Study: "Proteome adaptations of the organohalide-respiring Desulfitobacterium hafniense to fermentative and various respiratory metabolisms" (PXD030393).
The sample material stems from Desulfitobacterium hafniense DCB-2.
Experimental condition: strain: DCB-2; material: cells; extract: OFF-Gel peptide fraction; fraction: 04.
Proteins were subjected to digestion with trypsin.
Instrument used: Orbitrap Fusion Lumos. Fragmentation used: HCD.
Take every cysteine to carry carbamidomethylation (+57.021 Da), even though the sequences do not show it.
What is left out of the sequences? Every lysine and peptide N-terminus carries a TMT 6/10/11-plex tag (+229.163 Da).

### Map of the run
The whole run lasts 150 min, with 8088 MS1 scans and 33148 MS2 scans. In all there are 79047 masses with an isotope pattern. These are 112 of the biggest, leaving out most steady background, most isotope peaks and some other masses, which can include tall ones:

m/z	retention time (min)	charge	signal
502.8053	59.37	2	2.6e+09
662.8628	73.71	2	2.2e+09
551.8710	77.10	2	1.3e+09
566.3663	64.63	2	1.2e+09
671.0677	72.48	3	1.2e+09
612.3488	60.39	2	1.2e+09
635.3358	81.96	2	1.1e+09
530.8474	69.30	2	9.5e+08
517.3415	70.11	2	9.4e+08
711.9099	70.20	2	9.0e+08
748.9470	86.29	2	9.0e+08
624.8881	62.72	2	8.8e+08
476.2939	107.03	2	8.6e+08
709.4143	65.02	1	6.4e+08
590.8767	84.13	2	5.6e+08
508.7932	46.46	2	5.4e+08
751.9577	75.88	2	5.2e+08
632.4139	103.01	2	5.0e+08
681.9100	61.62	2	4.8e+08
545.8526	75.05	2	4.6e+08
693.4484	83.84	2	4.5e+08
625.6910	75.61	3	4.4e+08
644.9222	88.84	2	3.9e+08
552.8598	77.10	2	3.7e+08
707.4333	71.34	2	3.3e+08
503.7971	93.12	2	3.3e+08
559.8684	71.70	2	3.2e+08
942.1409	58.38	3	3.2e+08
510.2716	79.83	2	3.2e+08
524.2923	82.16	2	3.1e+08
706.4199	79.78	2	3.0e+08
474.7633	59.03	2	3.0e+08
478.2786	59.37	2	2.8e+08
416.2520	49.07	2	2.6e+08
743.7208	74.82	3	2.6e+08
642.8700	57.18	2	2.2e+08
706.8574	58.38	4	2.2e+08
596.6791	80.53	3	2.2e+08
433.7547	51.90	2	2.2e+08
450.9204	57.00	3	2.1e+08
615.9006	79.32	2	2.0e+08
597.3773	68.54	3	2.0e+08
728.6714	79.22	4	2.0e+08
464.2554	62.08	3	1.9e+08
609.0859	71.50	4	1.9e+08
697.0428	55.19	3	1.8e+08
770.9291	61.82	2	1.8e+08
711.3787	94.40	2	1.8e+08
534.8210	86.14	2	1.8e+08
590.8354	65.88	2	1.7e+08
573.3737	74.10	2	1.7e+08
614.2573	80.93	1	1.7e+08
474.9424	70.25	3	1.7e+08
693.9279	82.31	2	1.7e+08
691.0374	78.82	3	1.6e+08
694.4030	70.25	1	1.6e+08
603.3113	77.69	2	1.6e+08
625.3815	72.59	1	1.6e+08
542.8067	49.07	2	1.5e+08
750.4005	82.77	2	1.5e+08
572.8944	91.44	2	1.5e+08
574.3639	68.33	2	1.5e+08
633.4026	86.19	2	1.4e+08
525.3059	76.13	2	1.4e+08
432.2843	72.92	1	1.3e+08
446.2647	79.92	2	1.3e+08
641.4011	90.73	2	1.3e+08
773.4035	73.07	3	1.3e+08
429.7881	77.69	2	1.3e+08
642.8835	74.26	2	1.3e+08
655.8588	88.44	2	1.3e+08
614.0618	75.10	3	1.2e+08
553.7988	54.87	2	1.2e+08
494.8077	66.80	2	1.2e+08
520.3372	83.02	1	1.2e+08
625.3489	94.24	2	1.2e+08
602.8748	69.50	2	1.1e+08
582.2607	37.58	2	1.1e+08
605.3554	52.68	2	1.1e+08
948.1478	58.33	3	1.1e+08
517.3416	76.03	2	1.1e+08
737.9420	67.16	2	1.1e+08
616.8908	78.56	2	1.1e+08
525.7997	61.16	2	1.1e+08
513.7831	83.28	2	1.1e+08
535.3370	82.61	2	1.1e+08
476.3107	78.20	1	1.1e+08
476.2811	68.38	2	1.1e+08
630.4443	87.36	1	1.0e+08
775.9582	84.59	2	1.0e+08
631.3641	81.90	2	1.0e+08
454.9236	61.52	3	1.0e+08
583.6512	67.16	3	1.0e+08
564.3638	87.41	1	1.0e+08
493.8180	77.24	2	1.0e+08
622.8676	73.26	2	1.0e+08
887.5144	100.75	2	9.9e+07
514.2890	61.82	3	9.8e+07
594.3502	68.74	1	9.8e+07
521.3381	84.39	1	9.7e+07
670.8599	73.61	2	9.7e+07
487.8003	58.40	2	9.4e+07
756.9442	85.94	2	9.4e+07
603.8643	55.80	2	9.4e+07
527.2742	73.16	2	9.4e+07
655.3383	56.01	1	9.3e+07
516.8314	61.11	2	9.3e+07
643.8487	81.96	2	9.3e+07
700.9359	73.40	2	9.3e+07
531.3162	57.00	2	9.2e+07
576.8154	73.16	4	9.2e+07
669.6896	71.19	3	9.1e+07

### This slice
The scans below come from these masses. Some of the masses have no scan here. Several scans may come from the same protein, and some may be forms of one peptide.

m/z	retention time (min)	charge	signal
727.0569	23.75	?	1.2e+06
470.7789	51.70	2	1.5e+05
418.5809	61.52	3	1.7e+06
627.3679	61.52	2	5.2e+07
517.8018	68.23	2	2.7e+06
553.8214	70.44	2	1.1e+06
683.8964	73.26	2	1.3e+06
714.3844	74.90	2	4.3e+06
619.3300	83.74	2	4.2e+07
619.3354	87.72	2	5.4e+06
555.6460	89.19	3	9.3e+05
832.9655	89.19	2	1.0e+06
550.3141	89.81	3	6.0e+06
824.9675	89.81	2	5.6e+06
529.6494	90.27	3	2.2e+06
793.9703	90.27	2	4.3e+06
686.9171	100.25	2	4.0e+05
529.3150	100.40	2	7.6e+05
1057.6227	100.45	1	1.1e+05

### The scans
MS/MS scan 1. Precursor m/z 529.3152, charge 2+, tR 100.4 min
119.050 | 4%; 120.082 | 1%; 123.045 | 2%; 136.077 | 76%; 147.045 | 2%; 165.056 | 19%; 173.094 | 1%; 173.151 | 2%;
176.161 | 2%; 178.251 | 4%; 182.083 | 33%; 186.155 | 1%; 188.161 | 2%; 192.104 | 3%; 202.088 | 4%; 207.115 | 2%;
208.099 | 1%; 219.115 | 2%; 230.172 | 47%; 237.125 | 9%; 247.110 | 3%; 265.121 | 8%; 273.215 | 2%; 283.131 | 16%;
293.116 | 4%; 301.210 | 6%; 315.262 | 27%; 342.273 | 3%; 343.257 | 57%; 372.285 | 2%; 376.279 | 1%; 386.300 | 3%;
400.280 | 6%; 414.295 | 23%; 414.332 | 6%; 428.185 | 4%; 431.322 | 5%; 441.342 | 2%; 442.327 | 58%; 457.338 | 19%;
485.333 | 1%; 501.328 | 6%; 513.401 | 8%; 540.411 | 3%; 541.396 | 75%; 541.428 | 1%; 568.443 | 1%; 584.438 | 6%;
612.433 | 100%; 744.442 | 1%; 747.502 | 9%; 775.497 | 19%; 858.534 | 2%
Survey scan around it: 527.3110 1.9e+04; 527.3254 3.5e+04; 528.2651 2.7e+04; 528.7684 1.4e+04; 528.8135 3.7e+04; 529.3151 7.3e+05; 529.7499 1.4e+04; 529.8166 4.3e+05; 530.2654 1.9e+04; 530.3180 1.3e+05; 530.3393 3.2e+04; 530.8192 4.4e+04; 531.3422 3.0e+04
Fragment matches:
Imm-Y: 136.077
y1: 182.083
tag ion: 230.172
y2-H2O: 265.121
y2: 283.131
a1: 315.262
b1: 343.257
a2: 414.332
y3-H2O: 428.185
b2: 442.327
a3: 513.401
b3: 541.396
a4: 584.438
b4: 612.433
a5: 747.502
b5: 775.497
b6-H2O: 858.534
Suggested sequence: IVVAYTY [99%]
Source protein: Formate--tetrahydrofolate ligase 1 (fhs1, Q251P8)

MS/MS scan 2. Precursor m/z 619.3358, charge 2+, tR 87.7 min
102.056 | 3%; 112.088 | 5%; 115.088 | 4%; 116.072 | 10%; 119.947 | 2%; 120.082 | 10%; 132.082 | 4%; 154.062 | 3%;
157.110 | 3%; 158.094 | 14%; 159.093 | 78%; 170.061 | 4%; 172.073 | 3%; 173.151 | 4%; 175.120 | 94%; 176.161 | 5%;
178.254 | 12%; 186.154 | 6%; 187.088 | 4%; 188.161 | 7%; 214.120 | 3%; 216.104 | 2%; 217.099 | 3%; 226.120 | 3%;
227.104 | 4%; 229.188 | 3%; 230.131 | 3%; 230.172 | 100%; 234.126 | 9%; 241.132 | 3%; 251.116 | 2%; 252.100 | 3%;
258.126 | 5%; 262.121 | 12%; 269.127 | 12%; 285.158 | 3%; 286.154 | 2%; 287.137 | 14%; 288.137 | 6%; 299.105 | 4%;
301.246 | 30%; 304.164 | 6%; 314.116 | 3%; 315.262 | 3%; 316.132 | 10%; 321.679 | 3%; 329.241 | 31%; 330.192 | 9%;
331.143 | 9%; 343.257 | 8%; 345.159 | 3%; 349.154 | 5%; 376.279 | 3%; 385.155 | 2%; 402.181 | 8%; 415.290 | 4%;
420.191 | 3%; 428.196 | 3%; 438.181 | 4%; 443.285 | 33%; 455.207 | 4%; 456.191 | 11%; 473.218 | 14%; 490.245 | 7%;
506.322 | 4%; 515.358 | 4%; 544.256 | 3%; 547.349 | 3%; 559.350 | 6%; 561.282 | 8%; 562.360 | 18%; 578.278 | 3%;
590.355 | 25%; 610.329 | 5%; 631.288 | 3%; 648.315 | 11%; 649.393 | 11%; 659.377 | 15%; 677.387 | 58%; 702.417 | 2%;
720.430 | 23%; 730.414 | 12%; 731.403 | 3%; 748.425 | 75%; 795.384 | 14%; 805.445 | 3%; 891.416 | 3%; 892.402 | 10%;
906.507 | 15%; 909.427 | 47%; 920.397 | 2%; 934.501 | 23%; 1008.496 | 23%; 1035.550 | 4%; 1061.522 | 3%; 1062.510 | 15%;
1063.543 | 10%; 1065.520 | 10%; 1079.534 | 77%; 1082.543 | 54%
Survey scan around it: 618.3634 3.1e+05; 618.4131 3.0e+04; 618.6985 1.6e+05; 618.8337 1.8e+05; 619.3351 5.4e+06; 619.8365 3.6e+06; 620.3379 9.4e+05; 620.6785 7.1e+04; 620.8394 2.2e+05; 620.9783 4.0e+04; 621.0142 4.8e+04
Fragment matches:
Imm-E: 102.056
Imm-R-NH3: 112.088
Imm-F: 120.082
y1-H2O: 157.110
y1-NH3: 158.094
Imm-W: 159.093
y1: 175.120
AW-CO internal: 230.131
tag ion: 230.172
NF-CO internal: 234.126
AW internal: 258.126
NF internal: 262.121
y2-H2O: 286.154
y2-NH3: 287.137
WE-CO internal: 288.137
a1: 301.246
y2: 304.164
WE internal: 316.132
b1: 329.241
NFS-H2O internal: 331.143
SAW internal: 345.159
NFS internal: 349.154
a2: 415.290
NFSA internal: 420.191
b2: 443.285
y3-NH3: 473.218
y3: 490.245
y4-NH3: 544.256
y4: 561.282
a3: 562.360
b3: 590.355
precursor-H2O^2: 610.329
y5-NH3: 631.288
y5: 648.315
a4: 649.393
b4-H2O: 659.377
b4: 677.387
a5: 720.430
b5-H2O: 730.414
b5-NH3: 731.403
b5: 748.425
y6: 795.384
y7-H2O: 891.416
y7-NH3: 892.402
a6: 906.507
y7: 909.427
b6: 934.501
a7: 1035.550
b7: 1063.543
Suggested sequence: VNFSAWER [99%]
Source protein: Formate--tetrahydrofolate ligase 1 (fhs1, Q251P8)

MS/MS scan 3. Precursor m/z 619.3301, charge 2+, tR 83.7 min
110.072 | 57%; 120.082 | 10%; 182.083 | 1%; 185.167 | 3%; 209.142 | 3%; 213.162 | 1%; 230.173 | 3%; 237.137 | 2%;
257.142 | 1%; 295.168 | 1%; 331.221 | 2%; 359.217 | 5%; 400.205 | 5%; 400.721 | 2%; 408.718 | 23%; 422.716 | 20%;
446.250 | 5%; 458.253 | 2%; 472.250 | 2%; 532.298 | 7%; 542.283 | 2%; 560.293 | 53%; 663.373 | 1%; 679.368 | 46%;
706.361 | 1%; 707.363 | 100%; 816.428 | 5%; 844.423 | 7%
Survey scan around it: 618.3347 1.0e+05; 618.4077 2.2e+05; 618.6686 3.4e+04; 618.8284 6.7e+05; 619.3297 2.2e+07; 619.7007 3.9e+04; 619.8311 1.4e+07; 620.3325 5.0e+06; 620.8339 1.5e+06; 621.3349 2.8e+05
Fragment matches:
Imm-H: 110.072
Imm-F: 120.082
y1: 182.083
VL-CO internal: 185.167
HV-CO internal: 209.142
VL internal: 213.162
tag ion: 230.173
HV internal: 237.137
y2: 295.168
a1: 331.221
b1: 359.217
b5^2: 422.716
b2: 446.250
b6^2: 472.250
a3: 532.298
b3-H2O: 542.283
b3: 560.293
a4: 679.368
b4: 707.363
a5: 816.428
b5: 844.423
Suggested sequence: ESNFHVLY [99%]
Source protein: Formate--tetrahydrofolate ligase 1 (fhs1, Q251P8)

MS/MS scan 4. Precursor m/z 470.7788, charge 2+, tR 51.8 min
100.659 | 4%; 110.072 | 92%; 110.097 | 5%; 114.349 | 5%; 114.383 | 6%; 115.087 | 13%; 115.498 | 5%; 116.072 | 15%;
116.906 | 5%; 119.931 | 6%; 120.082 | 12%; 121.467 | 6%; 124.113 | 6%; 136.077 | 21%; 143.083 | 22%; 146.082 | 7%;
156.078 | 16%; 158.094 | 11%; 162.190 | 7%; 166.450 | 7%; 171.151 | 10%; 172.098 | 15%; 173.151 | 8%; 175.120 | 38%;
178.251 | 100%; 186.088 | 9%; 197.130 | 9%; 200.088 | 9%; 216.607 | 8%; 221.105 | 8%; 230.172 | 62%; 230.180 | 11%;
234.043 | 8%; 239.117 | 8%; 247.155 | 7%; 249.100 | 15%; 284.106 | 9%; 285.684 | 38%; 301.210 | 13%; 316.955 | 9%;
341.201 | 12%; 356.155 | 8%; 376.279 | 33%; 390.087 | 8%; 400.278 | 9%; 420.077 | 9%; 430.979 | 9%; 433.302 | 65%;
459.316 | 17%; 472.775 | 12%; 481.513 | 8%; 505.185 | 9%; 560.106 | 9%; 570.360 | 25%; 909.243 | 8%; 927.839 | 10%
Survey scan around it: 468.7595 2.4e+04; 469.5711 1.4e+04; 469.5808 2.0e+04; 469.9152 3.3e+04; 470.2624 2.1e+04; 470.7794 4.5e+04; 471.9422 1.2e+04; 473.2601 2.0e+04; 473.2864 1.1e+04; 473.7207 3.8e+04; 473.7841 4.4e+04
Fragment matches: -
Suggested sequence: no peptide assigned

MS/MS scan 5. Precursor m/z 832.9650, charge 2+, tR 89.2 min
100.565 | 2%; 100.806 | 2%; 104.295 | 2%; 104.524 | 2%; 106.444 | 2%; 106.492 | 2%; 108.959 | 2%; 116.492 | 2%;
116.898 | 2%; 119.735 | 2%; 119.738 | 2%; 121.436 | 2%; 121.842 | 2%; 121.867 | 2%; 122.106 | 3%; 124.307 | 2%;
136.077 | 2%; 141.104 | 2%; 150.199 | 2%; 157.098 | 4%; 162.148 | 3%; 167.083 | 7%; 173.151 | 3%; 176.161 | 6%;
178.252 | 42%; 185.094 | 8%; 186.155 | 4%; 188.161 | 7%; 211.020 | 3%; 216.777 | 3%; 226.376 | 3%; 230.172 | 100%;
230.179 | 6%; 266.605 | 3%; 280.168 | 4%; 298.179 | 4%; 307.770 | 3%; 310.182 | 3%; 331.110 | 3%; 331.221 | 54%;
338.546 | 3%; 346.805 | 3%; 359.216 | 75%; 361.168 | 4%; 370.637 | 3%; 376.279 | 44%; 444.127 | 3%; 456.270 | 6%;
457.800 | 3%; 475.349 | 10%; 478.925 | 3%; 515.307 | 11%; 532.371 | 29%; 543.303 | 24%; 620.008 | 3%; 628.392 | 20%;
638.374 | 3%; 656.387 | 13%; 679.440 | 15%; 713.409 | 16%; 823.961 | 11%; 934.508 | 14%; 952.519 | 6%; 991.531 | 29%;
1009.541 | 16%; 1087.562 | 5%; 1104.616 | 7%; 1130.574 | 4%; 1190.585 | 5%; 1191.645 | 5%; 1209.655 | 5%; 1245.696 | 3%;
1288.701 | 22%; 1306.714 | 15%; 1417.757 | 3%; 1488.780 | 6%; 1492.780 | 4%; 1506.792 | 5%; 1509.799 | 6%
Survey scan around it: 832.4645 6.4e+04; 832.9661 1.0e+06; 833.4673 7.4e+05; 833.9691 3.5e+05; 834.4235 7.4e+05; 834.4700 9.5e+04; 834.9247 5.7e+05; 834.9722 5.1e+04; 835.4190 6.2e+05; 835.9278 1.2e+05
Fragment matches:
GV internal: 157.098
PS-H2O internal: 167.083
PS internal: 185.094
tag ion: 230.172
PSL-H2O internal: 280.168
PSL internal: 298.179
GP(+15.99)C internal: 331.110
a1: 331.221
b1: 359.216
y1: 376.279
b2: 456.270
y2: 475.349
a3: 515.307
y3: 532.371
b3: 543.303
a4: 628.392
b4-H2O: 638.374
b4: 656.387
y4: 679.440
b5: 713.409
precursor-H2O^2: 823.961
y6: 952.519
y7: 1009.541
b9: 1190.585
y9-H2O: 1191.645
y9: 1209.655
y10-H2O: 1288.701
y10: 1306.714
Suggested sequence: EPSLGP(+15.99)CFGVK [90%]
Source protein: Formate--tetrahydrofolate ligase 1 (fhs1, Q251P8)

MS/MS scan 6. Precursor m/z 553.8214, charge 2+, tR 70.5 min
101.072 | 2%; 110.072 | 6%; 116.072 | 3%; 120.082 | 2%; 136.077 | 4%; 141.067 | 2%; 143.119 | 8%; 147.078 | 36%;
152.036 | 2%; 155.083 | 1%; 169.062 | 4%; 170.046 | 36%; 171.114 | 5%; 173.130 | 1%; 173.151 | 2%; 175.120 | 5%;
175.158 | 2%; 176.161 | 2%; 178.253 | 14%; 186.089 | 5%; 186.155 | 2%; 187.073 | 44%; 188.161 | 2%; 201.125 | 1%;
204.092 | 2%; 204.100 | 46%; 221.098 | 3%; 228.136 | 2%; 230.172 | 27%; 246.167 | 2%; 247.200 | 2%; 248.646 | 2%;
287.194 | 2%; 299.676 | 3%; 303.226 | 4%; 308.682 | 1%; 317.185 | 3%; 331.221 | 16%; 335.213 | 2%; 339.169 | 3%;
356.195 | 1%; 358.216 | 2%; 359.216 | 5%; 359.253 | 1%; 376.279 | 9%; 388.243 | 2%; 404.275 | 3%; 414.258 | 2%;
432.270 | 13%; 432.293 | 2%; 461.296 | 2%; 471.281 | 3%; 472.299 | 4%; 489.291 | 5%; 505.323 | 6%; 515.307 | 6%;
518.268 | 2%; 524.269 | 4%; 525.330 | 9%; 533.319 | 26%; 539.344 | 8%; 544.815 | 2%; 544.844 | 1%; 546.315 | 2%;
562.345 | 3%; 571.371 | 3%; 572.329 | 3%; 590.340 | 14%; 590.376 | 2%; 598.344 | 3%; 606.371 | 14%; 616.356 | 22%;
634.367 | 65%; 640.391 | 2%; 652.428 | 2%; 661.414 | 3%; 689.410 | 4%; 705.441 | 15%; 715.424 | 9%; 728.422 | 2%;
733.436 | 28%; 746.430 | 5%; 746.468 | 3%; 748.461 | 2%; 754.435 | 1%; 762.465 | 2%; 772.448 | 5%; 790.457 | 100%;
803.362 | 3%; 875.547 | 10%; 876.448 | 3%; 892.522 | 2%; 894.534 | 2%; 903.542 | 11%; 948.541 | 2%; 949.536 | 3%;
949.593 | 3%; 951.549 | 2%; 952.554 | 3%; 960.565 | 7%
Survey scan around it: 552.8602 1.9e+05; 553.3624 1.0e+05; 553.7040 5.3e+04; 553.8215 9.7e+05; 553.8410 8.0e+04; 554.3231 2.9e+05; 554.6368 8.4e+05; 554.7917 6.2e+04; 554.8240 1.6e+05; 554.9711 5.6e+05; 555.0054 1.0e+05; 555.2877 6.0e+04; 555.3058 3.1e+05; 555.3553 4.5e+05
Fragment matches:
Imm-Q: 101.072
GL-CO internal: 143.119
y1: 147.078
GL internal: 171.114
TV-CO internal: 173.130
y2-H2O: 186.089
y2-NH3: 187.073
TV internal: 201.125
y2: 204.100
GLG internal: 228.136
tag ion: 230.172
a1: 303.226
y3: 317.185
b1: 331.221
y4-H2O: 356.195
a2: 404.275
b2-H2O: 414.258
b2: 432.270
a3: 505.323
b3-H2O: 515.307
b3: 533.319
precursor-H2O^2: 544.815
a4: 606.371
b4-H2O: 616.356
b4: 634.367
a5: 705.441
b5-H2O: 715.424
b5: 733.436
a6: 762.465
b6-H2O: 772.448
b6: 790.457
a7: 875.547
b7: 903.542
b8: 960.565
Suggested sequence: TTTTVGLGQ [99%]
Source protein: Formate--tetrahydrofolate ligase 1 (fhs1, Q251P8)

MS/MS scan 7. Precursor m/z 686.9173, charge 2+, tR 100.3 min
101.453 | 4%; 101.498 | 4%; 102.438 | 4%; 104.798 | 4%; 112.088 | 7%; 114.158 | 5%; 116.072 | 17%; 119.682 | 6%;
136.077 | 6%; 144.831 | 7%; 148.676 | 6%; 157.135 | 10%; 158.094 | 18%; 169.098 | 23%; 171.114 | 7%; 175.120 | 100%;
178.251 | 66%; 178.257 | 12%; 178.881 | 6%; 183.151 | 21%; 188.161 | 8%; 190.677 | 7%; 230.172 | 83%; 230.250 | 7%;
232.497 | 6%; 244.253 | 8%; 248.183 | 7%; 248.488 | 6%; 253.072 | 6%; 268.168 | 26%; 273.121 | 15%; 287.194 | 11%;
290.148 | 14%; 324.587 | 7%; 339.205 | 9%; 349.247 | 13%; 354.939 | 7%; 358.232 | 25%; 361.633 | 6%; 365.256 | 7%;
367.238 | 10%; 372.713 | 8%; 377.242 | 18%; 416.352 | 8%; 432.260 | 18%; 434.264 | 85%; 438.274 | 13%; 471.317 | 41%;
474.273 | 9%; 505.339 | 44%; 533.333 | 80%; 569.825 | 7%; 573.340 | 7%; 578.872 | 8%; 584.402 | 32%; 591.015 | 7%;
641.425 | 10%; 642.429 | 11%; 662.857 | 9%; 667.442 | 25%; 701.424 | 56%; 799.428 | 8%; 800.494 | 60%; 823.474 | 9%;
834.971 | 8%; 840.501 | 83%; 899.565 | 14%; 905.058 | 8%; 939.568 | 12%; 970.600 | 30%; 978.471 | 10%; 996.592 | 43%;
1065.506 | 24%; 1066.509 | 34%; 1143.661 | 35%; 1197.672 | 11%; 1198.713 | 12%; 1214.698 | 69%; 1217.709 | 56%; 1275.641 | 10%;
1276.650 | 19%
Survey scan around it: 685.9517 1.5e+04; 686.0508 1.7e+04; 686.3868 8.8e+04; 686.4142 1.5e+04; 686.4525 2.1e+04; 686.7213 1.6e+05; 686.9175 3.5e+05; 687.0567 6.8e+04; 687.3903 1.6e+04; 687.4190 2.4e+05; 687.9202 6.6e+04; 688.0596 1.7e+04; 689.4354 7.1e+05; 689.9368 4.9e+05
Fragment matches:
Imm-R-NH3: 112.088
y1-NH3: 158.094
PA internal: 169.098
AV internal: 171.114
y1: 175.120
tag ion: 230.172
VPA internal: 268.168
y2-NH3: 273.121
y2: 290.148
a1: 349.247
VPAV internal: 367.238
b1: 377.242
b2: 434.264
PAVVA internal: 438.274
y4: 474.273
a3: 505.339
b3: 533.333
y5: 573.340
b5: 701.424
b6: 800.494
y8-NH3: 823.474
y8: 840.501
b7: 899.565
y9: 939.568
b8: 970.600
y10: 996.592
b10: 1198.713
Suggested sequence: FGVPAVVAIN(+0.98)R [99%]
Source protein: Formate--tetrahydrofolate ligase 1 (fhs1, Q251P8)

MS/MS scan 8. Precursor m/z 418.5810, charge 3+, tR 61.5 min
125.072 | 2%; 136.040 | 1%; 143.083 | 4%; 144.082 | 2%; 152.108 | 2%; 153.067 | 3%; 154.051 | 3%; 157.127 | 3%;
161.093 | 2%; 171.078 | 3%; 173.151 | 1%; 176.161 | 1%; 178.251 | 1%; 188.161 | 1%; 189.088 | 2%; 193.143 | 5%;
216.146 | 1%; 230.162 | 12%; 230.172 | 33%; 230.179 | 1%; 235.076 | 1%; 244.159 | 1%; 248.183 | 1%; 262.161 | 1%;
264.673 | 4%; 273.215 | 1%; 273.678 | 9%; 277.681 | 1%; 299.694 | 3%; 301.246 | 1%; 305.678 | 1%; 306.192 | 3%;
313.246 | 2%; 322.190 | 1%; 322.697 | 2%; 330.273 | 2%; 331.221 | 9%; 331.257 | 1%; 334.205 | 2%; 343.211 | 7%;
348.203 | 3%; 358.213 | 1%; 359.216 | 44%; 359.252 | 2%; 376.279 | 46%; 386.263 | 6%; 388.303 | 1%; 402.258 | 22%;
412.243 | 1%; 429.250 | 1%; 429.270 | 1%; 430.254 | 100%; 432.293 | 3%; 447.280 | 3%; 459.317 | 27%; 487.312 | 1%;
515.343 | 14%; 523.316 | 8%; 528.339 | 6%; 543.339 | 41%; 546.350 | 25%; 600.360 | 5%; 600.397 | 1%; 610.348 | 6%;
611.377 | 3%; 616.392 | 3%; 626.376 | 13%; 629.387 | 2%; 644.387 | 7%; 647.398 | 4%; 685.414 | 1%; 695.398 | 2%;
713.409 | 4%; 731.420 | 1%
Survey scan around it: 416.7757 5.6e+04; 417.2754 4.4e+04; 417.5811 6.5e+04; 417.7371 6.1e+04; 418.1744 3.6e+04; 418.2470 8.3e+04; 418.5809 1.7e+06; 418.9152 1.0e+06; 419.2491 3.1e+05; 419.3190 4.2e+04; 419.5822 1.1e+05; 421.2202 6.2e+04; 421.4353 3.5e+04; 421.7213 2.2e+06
Fragment matches:
TS-CO internal: 161.093
TS-H2O internal: 171.078
TS internal: 189.088
y2-CH4SO^2: 230.162
tag ion: 230.172
SM(+15.99) internal: 235.076
y2^2: 262.161
y3-CH4SO^2: 273.678
y3^2: 305.678
a1: 331.221
b1: 359.216
y1-NH3: 359.252
y1: 376.279
a2: 402.258
b2-H2O: 412.243
b2: 430.254
y2-CH4SO: 459.317
a3: 515.343
y2: 523.316
b3: 543.339
y3-CH4SO: 546.350
y3: 610.348
a4: 616.392
b4-H2O: 626.376
b4: 644.387
y4-CH4SO: 647.398
b5-H2O: 713.409
b5: 731.420
Suggested sequence: EALTSM(+15.99)K [99%]
Source protein: Formate--tetrahydrofolate ligase 1 (fhs1, Q251P8)

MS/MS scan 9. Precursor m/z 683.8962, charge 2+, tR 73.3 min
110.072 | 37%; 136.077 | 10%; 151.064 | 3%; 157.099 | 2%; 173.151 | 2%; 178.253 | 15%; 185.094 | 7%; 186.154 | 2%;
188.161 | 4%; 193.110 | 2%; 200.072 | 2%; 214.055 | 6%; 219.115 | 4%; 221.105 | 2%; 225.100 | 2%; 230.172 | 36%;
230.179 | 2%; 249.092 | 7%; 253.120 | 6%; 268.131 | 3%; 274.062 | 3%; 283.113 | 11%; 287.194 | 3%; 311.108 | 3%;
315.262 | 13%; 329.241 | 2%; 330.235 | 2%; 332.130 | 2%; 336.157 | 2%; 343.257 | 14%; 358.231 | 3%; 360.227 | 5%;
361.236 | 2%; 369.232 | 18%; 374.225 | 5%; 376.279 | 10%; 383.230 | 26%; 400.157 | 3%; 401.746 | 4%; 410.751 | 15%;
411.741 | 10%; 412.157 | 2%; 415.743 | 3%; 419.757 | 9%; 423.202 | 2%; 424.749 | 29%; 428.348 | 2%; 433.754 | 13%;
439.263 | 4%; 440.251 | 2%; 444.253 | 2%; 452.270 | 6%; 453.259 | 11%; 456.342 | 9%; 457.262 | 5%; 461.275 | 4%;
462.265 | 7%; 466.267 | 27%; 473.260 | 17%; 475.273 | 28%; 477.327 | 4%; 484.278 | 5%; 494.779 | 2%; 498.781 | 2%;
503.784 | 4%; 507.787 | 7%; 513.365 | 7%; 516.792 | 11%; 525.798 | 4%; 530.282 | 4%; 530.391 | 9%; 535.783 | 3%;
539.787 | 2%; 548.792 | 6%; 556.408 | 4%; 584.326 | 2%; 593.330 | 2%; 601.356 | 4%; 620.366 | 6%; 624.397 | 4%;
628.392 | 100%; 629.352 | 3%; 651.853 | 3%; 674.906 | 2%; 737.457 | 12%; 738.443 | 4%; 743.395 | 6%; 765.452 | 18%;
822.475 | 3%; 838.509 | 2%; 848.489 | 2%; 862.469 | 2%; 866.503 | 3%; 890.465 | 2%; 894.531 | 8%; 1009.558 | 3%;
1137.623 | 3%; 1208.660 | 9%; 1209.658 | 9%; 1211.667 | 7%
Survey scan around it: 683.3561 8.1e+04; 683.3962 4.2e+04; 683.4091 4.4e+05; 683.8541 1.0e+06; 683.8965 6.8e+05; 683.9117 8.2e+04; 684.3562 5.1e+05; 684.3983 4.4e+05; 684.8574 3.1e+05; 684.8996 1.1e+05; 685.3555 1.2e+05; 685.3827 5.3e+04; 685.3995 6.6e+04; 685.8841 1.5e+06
Fragment matches:
tag ion: 230.172
b1: 287.194
a2: 330.235
b2: 358.231
y1: 376.279
b3: 473.260
y2: 477.327
b4: 530.282
a5: 601.356
y3: 624.397
b5: 629.352
y4: 738.443
b6: 743.395
a7: 862.469
b7: 890.465
y6: 894.531
y7: 1009.558
Suggested sequence: GADGVNFTK [90%]
Source protein: Formate--tetrahydrofolate ligase 1 (fhs1, Q251P8)

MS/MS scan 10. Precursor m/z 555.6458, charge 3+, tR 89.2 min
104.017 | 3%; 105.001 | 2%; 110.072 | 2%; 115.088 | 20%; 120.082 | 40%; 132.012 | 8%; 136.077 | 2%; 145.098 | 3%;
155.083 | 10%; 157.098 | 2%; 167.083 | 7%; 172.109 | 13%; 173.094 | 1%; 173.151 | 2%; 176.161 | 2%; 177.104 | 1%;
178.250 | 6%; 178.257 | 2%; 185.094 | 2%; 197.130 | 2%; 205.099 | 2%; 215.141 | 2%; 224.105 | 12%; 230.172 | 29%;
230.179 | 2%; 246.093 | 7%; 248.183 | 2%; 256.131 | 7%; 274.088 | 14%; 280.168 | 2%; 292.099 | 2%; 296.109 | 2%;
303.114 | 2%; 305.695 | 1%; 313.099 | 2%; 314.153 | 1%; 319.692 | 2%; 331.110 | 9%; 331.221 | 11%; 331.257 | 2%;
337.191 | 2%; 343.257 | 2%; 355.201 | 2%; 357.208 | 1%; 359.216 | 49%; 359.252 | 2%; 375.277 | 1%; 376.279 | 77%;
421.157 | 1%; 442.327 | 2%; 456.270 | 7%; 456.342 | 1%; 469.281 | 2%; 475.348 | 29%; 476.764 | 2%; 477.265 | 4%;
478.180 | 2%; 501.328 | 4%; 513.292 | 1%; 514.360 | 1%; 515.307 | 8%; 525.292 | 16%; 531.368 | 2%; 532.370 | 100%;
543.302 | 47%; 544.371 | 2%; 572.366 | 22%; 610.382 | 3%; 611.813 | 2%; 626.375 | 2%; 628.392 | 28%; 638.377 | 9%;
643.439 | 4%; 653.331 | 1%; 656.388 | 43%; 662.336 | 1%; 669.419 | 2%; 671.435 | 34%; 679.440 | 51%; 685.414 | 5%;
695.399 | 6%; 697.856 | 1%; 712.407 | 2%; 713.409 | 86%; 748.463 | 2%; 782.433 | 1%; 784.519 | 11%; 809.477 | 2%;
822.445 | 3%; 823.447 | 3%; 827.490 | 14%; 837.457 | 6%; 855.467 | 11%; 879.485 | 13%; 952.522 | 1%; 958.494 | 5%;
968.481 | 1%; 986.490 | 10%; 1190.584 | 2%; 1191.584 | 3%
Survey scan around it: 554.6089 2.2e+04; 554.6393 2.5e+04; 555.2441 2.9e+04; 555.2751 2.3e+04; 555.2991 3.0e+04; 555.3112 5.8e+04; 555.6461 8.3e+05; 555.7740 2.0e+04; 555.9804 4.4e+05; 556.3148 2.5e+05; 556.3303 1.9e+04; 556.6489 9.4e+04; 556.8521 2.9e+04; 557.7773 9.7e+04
The same neutral mass as scan 5, in a different charge state and at about the same time. Shared peaks include that scan's b4, b5, b9, y1, y2, y3, y4 and y6.
Fragment matches:
Imm-F: 120.082
GV internal: 157.098
PS-H2O internal: 167.083
FG-CO internal: 177.104
PS internal: 185.094
FG internal: 205.099
tag ion: 230.172
P(+15.99)C-CO internal: 246.093
P(+15.99)C internal: 274.088
GP(+15.99)C internal: 331.110
a1: 331.221
PSLG internal: 355.201
b1: 359.216
y1-NH3: 359.252
y1: 376.279
P(+15.99)CF internal: 421.157
b2: 456.270
y2: 475.348
y6^2: 476.764
GP(+15.99)CF internal: 478.180
y3-H2O: 514.360
a3: 515.307
b3-H2O: 525.292
y3: 532.370
b3: 543.302
a4: 628.392
b4-H2O: 638.377
b4: 656.388
y4: 679.440
a5: 685.414
b5-H2O: 695.399
b5: 713.409
y5-NH3: 822.445
y5-NH3+i: 823.447
y6: 952.522
a7: 958.494
b7-H2O: 968.481
b7: 986.490
b9: 1190.584
b9+i: 1191.584
Suggested sequence: EPSLGP(+15.99)CFGVK [90%]
Source protein: Formate--tetrahydrofolate ligase 1 (fhs1, Q251P8)

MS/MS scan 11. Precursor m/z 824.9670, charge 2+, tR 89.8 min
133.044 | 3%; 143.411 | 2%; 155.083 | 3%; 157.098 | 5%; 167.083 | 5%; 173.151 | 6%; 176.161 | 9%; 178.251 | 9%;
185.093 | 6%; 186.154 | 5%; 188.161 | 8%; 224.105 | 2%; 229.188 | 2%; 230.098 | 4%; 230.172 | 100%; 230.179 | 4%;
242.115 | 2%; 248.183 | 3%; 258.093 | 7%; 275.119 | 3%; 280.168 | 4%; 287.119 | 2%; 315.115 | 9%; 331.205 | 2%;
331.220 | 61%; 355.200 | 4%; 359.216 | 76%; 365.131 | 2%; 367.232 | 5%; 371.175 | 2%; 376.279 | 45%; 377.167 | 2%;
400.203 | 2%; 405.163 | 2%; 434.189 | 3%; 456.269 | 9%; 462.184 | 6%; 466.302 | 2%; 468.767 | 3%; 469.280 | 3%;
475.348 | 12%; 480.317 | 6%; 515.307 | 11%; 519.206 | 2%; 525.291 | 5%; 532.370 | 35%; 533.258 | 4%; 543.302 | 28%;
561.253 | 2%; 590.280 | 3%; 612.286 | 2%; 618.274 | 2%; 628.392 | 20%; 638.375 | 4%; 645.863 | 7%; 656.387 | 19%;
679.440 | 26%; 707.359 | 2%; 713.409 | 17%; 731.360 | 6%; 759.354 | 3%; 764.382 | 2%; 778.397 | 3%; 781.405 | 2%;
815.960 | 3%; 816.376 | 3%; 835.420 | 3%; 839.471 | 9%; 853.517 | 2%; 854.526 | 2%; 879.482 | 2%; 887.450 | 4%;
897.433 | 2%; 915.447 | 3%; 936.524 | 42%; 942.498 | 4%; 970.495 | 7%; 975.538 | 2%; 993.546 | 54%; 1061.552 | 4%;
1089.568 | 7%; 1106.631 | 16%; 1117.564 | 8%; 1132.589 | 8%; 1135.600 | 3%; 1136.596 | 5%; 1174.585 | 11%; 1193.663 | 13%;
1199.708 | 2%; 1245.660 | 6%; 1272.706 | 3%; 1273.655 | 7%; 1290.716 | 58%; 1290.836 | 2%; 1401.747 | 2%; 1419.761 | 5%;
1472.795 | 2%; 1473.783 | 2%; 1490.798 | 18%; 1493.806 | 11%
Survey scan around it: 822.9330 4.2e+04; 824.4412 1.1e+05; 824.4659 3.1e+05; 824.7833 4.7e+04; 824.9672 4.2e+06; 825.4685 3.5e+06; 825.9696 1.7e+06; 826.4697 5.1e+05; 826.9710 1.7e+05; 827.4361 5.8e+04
Against scan 5, this peptide measures about 16.00 Da lighter. Shared peaks include that scan's b2, b3, b4, b5, y1, y2, y3 and y4. Shifted by that mass: scan 5's b9 to 1174.585, y6 to 936.524, y7 to 993.546, y9 to 1193.663, y10 to 1290.716.
Fragment matches:
Imm-C(cam): 133.044
GP internal: 155.083
GV internal: 157.098
PS-H2O internal: 167.083
PS internal: 185.093
PC-CO internal: 230.098
tag ion: 230.172
PC internal: 258.093
GPC internal: 315.115
a1: 331.220
PSLG internal: 355.200
b1: 359.216
CFG internal: 365.131
y1: 376.279
PCF internal: 405.163
b2: 456.269
GPCF internal: 462.184
y6^2: 468.767
y2: 475.348
a3: 515.307
b3-H2O: 525.291
y3: 532.370
b3: 543.302
PCFGV internal: 561.253
PSLGPC internal: 612.286
a4: 628.392
b4-H2O: 638.375
y10^2: 645.863
b4: 656.387
y4: 679.440
b5: 713.409
precursor-H2O^2: 815.960
y5: 839.471
y6: 936.524
a7: 942.498
b7: 970.495
y7: 993.546
a8: 1089.568
y8: 1106.631
b8: 1117.564
b9: 1174.585
y9: 1193.663
a10: 1245.660
y10-H2O: 1272.706
b10: 1273.655
y10: 1290.716
Suggested sequence: EPSLGPCFGVK [99%]
Source protein: Formate--tetrahydrofolate ligase 1 (fhs1, Q251P8)

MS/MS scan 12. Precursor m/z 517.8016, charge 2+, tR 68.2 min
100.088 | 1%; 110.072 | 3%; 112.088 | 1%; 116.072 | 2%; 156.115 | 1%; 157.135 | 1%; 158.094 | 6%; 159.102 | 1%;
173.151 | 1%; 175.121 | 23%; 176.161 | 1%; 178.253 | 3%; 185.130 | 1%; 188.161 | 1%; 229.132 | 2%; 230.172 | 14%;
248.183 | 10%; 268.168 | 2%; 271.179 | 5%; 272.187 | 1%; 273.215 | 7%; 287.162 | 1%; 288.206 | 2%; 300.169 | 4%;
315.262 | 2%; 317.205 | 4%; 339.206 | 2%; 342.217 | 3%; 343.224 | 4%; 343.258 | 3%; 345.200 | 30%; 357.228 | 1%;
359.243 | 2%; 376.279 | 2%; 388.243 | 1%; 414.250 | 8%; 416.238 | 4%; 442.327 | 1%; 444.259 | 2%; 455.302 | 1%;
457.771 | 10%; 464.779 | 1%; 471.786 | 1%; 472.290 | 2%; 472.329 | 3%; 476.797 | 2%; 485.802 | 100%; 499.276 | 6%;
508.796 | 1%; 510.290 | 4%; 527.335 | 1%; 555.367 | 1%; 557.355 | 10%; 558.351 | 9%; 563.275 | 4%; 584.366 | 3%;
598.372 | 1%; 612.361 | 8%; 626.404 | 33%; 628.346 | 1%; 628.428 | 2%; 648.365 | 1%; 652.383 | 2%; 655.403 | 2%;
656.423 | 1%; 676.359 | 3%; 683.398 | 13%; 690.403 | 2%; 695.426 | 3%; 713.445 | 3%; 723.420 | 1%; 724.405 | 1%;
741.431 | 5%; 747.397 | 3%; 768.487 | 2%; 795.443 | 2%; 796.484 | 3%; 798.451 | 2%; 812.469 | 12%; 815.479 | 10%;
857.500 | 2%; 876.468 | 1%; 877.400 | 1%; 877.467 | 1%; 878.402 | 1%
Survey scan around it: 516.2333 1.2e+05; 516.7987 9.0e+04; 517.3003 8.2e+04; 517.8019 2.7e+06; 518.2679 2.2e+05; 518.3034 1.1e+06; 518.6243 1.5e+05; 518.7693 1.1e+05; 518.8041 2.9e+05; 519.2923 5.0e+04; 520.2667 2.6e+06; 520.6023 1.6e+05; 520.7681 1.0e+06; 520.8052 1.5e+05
Fragment matches:
Imm-R-NH3: 112.088
y1-NH3: 158.094
y1: 175.121
tag ion: 230.172
y2-NH3: 271.179
y2: 288.206
a1: 317.205
y3-NH3: 342.217
b1: 345.200
y3: 359.243
a2: 388.243
b2: 416.238
y4-NH3: 455.302
y4: 472.329
precursor-CH4SO^2: 485.802
b3-CH4SO: 499.276
precursor-H2O^2: 508.796
y5-CH4SO: 555.367
b3: 563.275
b4-CH4SO: 612.361
y6-CH4SO: 626.404
a4: 648.365
b4: 676.359
b5-CH4SO: 683.398
y6: 690.403
b5: 747.397
b6-CH4SO: 796.484
Suggested sequence: N(+0.98)AM(+15.99)IALR [99%]
Source protein: Formate--tetrahydrofolate ligase 1 (fhs1, Q251P8)

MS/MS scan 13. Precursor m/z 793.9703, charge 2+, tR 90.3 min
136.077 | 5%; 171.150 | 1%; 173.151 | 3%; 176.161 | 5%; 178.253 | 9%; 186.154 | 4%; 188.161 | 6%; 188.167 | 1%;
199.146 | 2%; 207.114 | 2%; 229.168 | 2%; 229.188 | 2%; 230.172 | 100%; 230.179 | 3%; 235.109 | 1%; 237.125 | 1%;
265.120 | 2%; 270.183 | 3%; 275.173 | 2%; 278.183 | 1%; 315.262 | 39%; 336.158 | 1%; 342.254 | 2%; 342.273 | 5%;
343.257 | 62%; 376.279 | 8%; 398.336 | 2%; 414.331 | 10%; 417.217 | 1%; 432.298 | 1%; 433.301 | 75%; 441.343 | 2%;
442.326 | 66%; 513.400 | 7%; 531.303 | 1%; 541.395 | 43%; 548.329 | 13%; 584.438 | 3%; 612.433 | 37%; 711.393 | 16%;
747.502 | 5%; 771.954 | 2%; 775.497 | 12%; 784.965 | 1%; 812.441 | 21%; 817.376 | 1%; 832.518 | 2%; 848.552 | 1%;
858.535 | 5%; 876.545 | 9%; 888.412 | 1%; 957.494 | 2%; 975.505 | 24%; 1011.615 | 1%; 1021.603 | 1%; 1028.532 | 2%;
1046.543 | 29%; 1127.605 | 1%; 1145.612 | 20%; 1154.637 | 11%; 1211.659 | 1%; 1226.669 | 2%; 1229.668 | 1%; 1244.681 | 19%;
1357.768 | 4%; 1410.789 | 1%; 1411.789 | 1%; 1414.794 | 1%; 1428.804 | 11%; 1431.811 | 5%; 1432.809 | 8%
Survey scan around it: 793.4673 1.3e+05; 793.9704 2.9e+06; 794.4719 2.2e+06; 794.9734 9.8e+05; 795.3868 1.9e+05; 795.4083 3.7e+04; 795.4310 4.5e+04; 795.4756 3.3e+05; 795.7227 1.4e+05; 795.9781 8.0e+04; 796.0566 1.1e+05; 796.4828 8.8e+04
Relative to scan 1, this peptide measures about 529.31 Da heavier. The peaks in common include scan 1's b1, b2, b3, b4 and b5. Shifted by that mass: scan 1's y1 to 711.393 (y4 here), y2 to 812.441 (y5 here).
Fragment matches:
Imm-Y: 136.077
VV-CO internal: 171.150
VV internal: 199.146
AY-CO internal: 207.114
tag ion: 230.172
AY internal: 235.109
YT-CO internal: 237.125
YT internal: 265.120
VVA internal: 270.183
a1: 315.262
AYT internal: 336.158
b1: 343.257
y1: 376.279
a2: 414.331
y2: 433.301
b2: 442.326
a3: 513.400
y3-NH3: 531.303
b3: 541.395
y3: 548.329
a4: 584.438
b4: 612.433
y4: 711.393
a5: 747.502
b5: 775.497
precursor-H2O^2: 784.965
y5: 812.441
a6: 848.552
b6-H2O: 858.535
b6: 876.545
y6-H2O: 957.494
y6: 975.505
b7-H2O: 1021.603
y7-H2O: 1028.532
y7: 1046.543
y8-H2O: 1127.605
y8: 1145.612
b8: 1154.637
b9: 1211.659
y9-H2O: 1226.669
y9: 1244.681
Suggested sequence: IVVAYTYDGK [99%]
Source protein: Formate--tetrahydrofolate ligase 1 (fhs1, Q251P8)

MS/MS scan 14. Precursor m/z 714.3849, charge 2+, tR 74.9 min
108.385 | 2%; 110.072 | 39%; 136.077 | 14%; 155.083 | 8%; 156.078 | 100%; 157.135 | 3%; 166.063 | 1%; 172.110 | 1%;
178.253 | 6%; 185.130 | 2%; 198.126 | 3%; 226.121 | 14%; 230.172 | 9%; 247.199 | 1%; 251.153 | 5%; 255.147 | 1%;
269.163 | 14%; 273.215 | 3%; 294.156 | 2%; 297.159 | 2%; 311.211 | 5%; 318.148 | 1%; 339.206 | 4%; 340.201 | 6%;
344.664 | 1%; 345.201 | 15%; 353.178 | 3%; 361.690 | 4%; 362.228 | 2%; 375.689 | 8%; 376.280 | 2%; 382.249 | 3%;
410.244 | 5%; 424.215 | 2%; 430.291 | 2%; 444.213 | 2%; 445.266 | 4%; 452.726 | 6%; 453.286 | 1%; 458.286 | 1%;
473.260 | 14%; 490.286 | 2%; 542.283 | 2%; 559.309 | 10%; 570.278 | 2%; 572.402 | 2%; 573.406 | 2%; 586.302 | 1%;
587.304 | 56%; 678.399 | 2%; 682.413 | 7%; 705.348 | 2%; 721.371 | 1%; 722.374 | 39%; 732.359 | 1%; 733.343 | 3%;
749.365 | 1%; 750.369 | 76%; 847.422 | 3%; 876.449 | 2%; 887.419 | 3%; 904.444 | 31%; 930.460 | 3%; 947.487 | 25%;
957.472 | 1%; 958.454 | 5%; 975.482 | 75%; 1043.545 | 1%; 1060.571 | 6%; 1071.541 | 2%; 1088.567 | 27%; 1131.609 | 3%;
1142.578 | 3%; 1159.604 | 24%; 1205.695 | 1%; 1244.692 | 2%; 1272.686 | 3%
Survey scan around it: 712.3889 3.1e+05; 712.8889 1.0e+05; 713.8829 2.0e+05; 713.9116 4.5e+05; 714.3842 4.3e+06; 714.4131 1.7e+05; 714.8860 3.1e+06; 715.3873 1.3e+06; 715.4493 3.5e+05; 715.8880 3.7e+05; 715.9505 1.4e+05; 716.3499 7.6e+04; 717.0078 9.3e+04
Fragment matches: -
Suggested sequence: unassigned

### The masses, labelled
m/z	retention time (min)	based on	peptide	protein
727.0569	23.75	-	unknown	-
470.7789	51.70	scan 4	unknown	-
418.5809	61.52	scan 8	EALTSM(+15.99)K	fhs1
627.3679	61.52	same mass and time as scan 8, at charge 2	EALTSM(+15.99)K	fhs1
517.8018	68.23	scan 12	N(+0.98)AM(+15.99)IALR	fhs1
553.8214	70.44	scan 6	TTTTVGLGQ	fhs1
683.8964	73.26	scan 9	GADGVNFTK	fhs1
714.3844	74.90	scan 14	unknown	-
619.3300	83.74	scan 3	ESNFHVLY	fhs1
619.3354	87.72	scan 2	VNFSAWER	fhs1
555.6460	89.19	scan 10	EPSLGP(+15.99)CFGVK	fhs1
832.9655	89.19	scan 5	EPSLGP(+15.99)CFGVK	fhs1
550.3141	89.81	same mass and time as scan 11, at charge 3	EPSLGPCFGVK	fhs1
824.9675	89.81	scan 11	EPSLGPCFGVK	fhs1
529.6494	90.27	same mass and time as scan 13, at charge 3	IVVAYTYDGK	fhs1
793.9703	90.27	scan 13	IVVAYTYDGK	fhs1
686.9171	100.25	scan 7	FGVPAVVAIN(+0.98)R	fhs1
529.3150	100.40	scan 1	IVVAYTY	fhs1
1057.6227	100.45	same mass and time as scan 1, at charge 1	IVVAYTY	fhs1

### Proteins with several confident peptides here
- Scans 1, 2, 3, 5, 6, 7, 8, 9, 10, 11, 12 and 13: 10 peptides of Formate--tetrahydrofolate ligase 1 (fhs1, Q251P8). These scans cover residues 40-47, 72-80, 88-105, 222-231, 370-380, 431-438 and 457-472 of its 556 residues.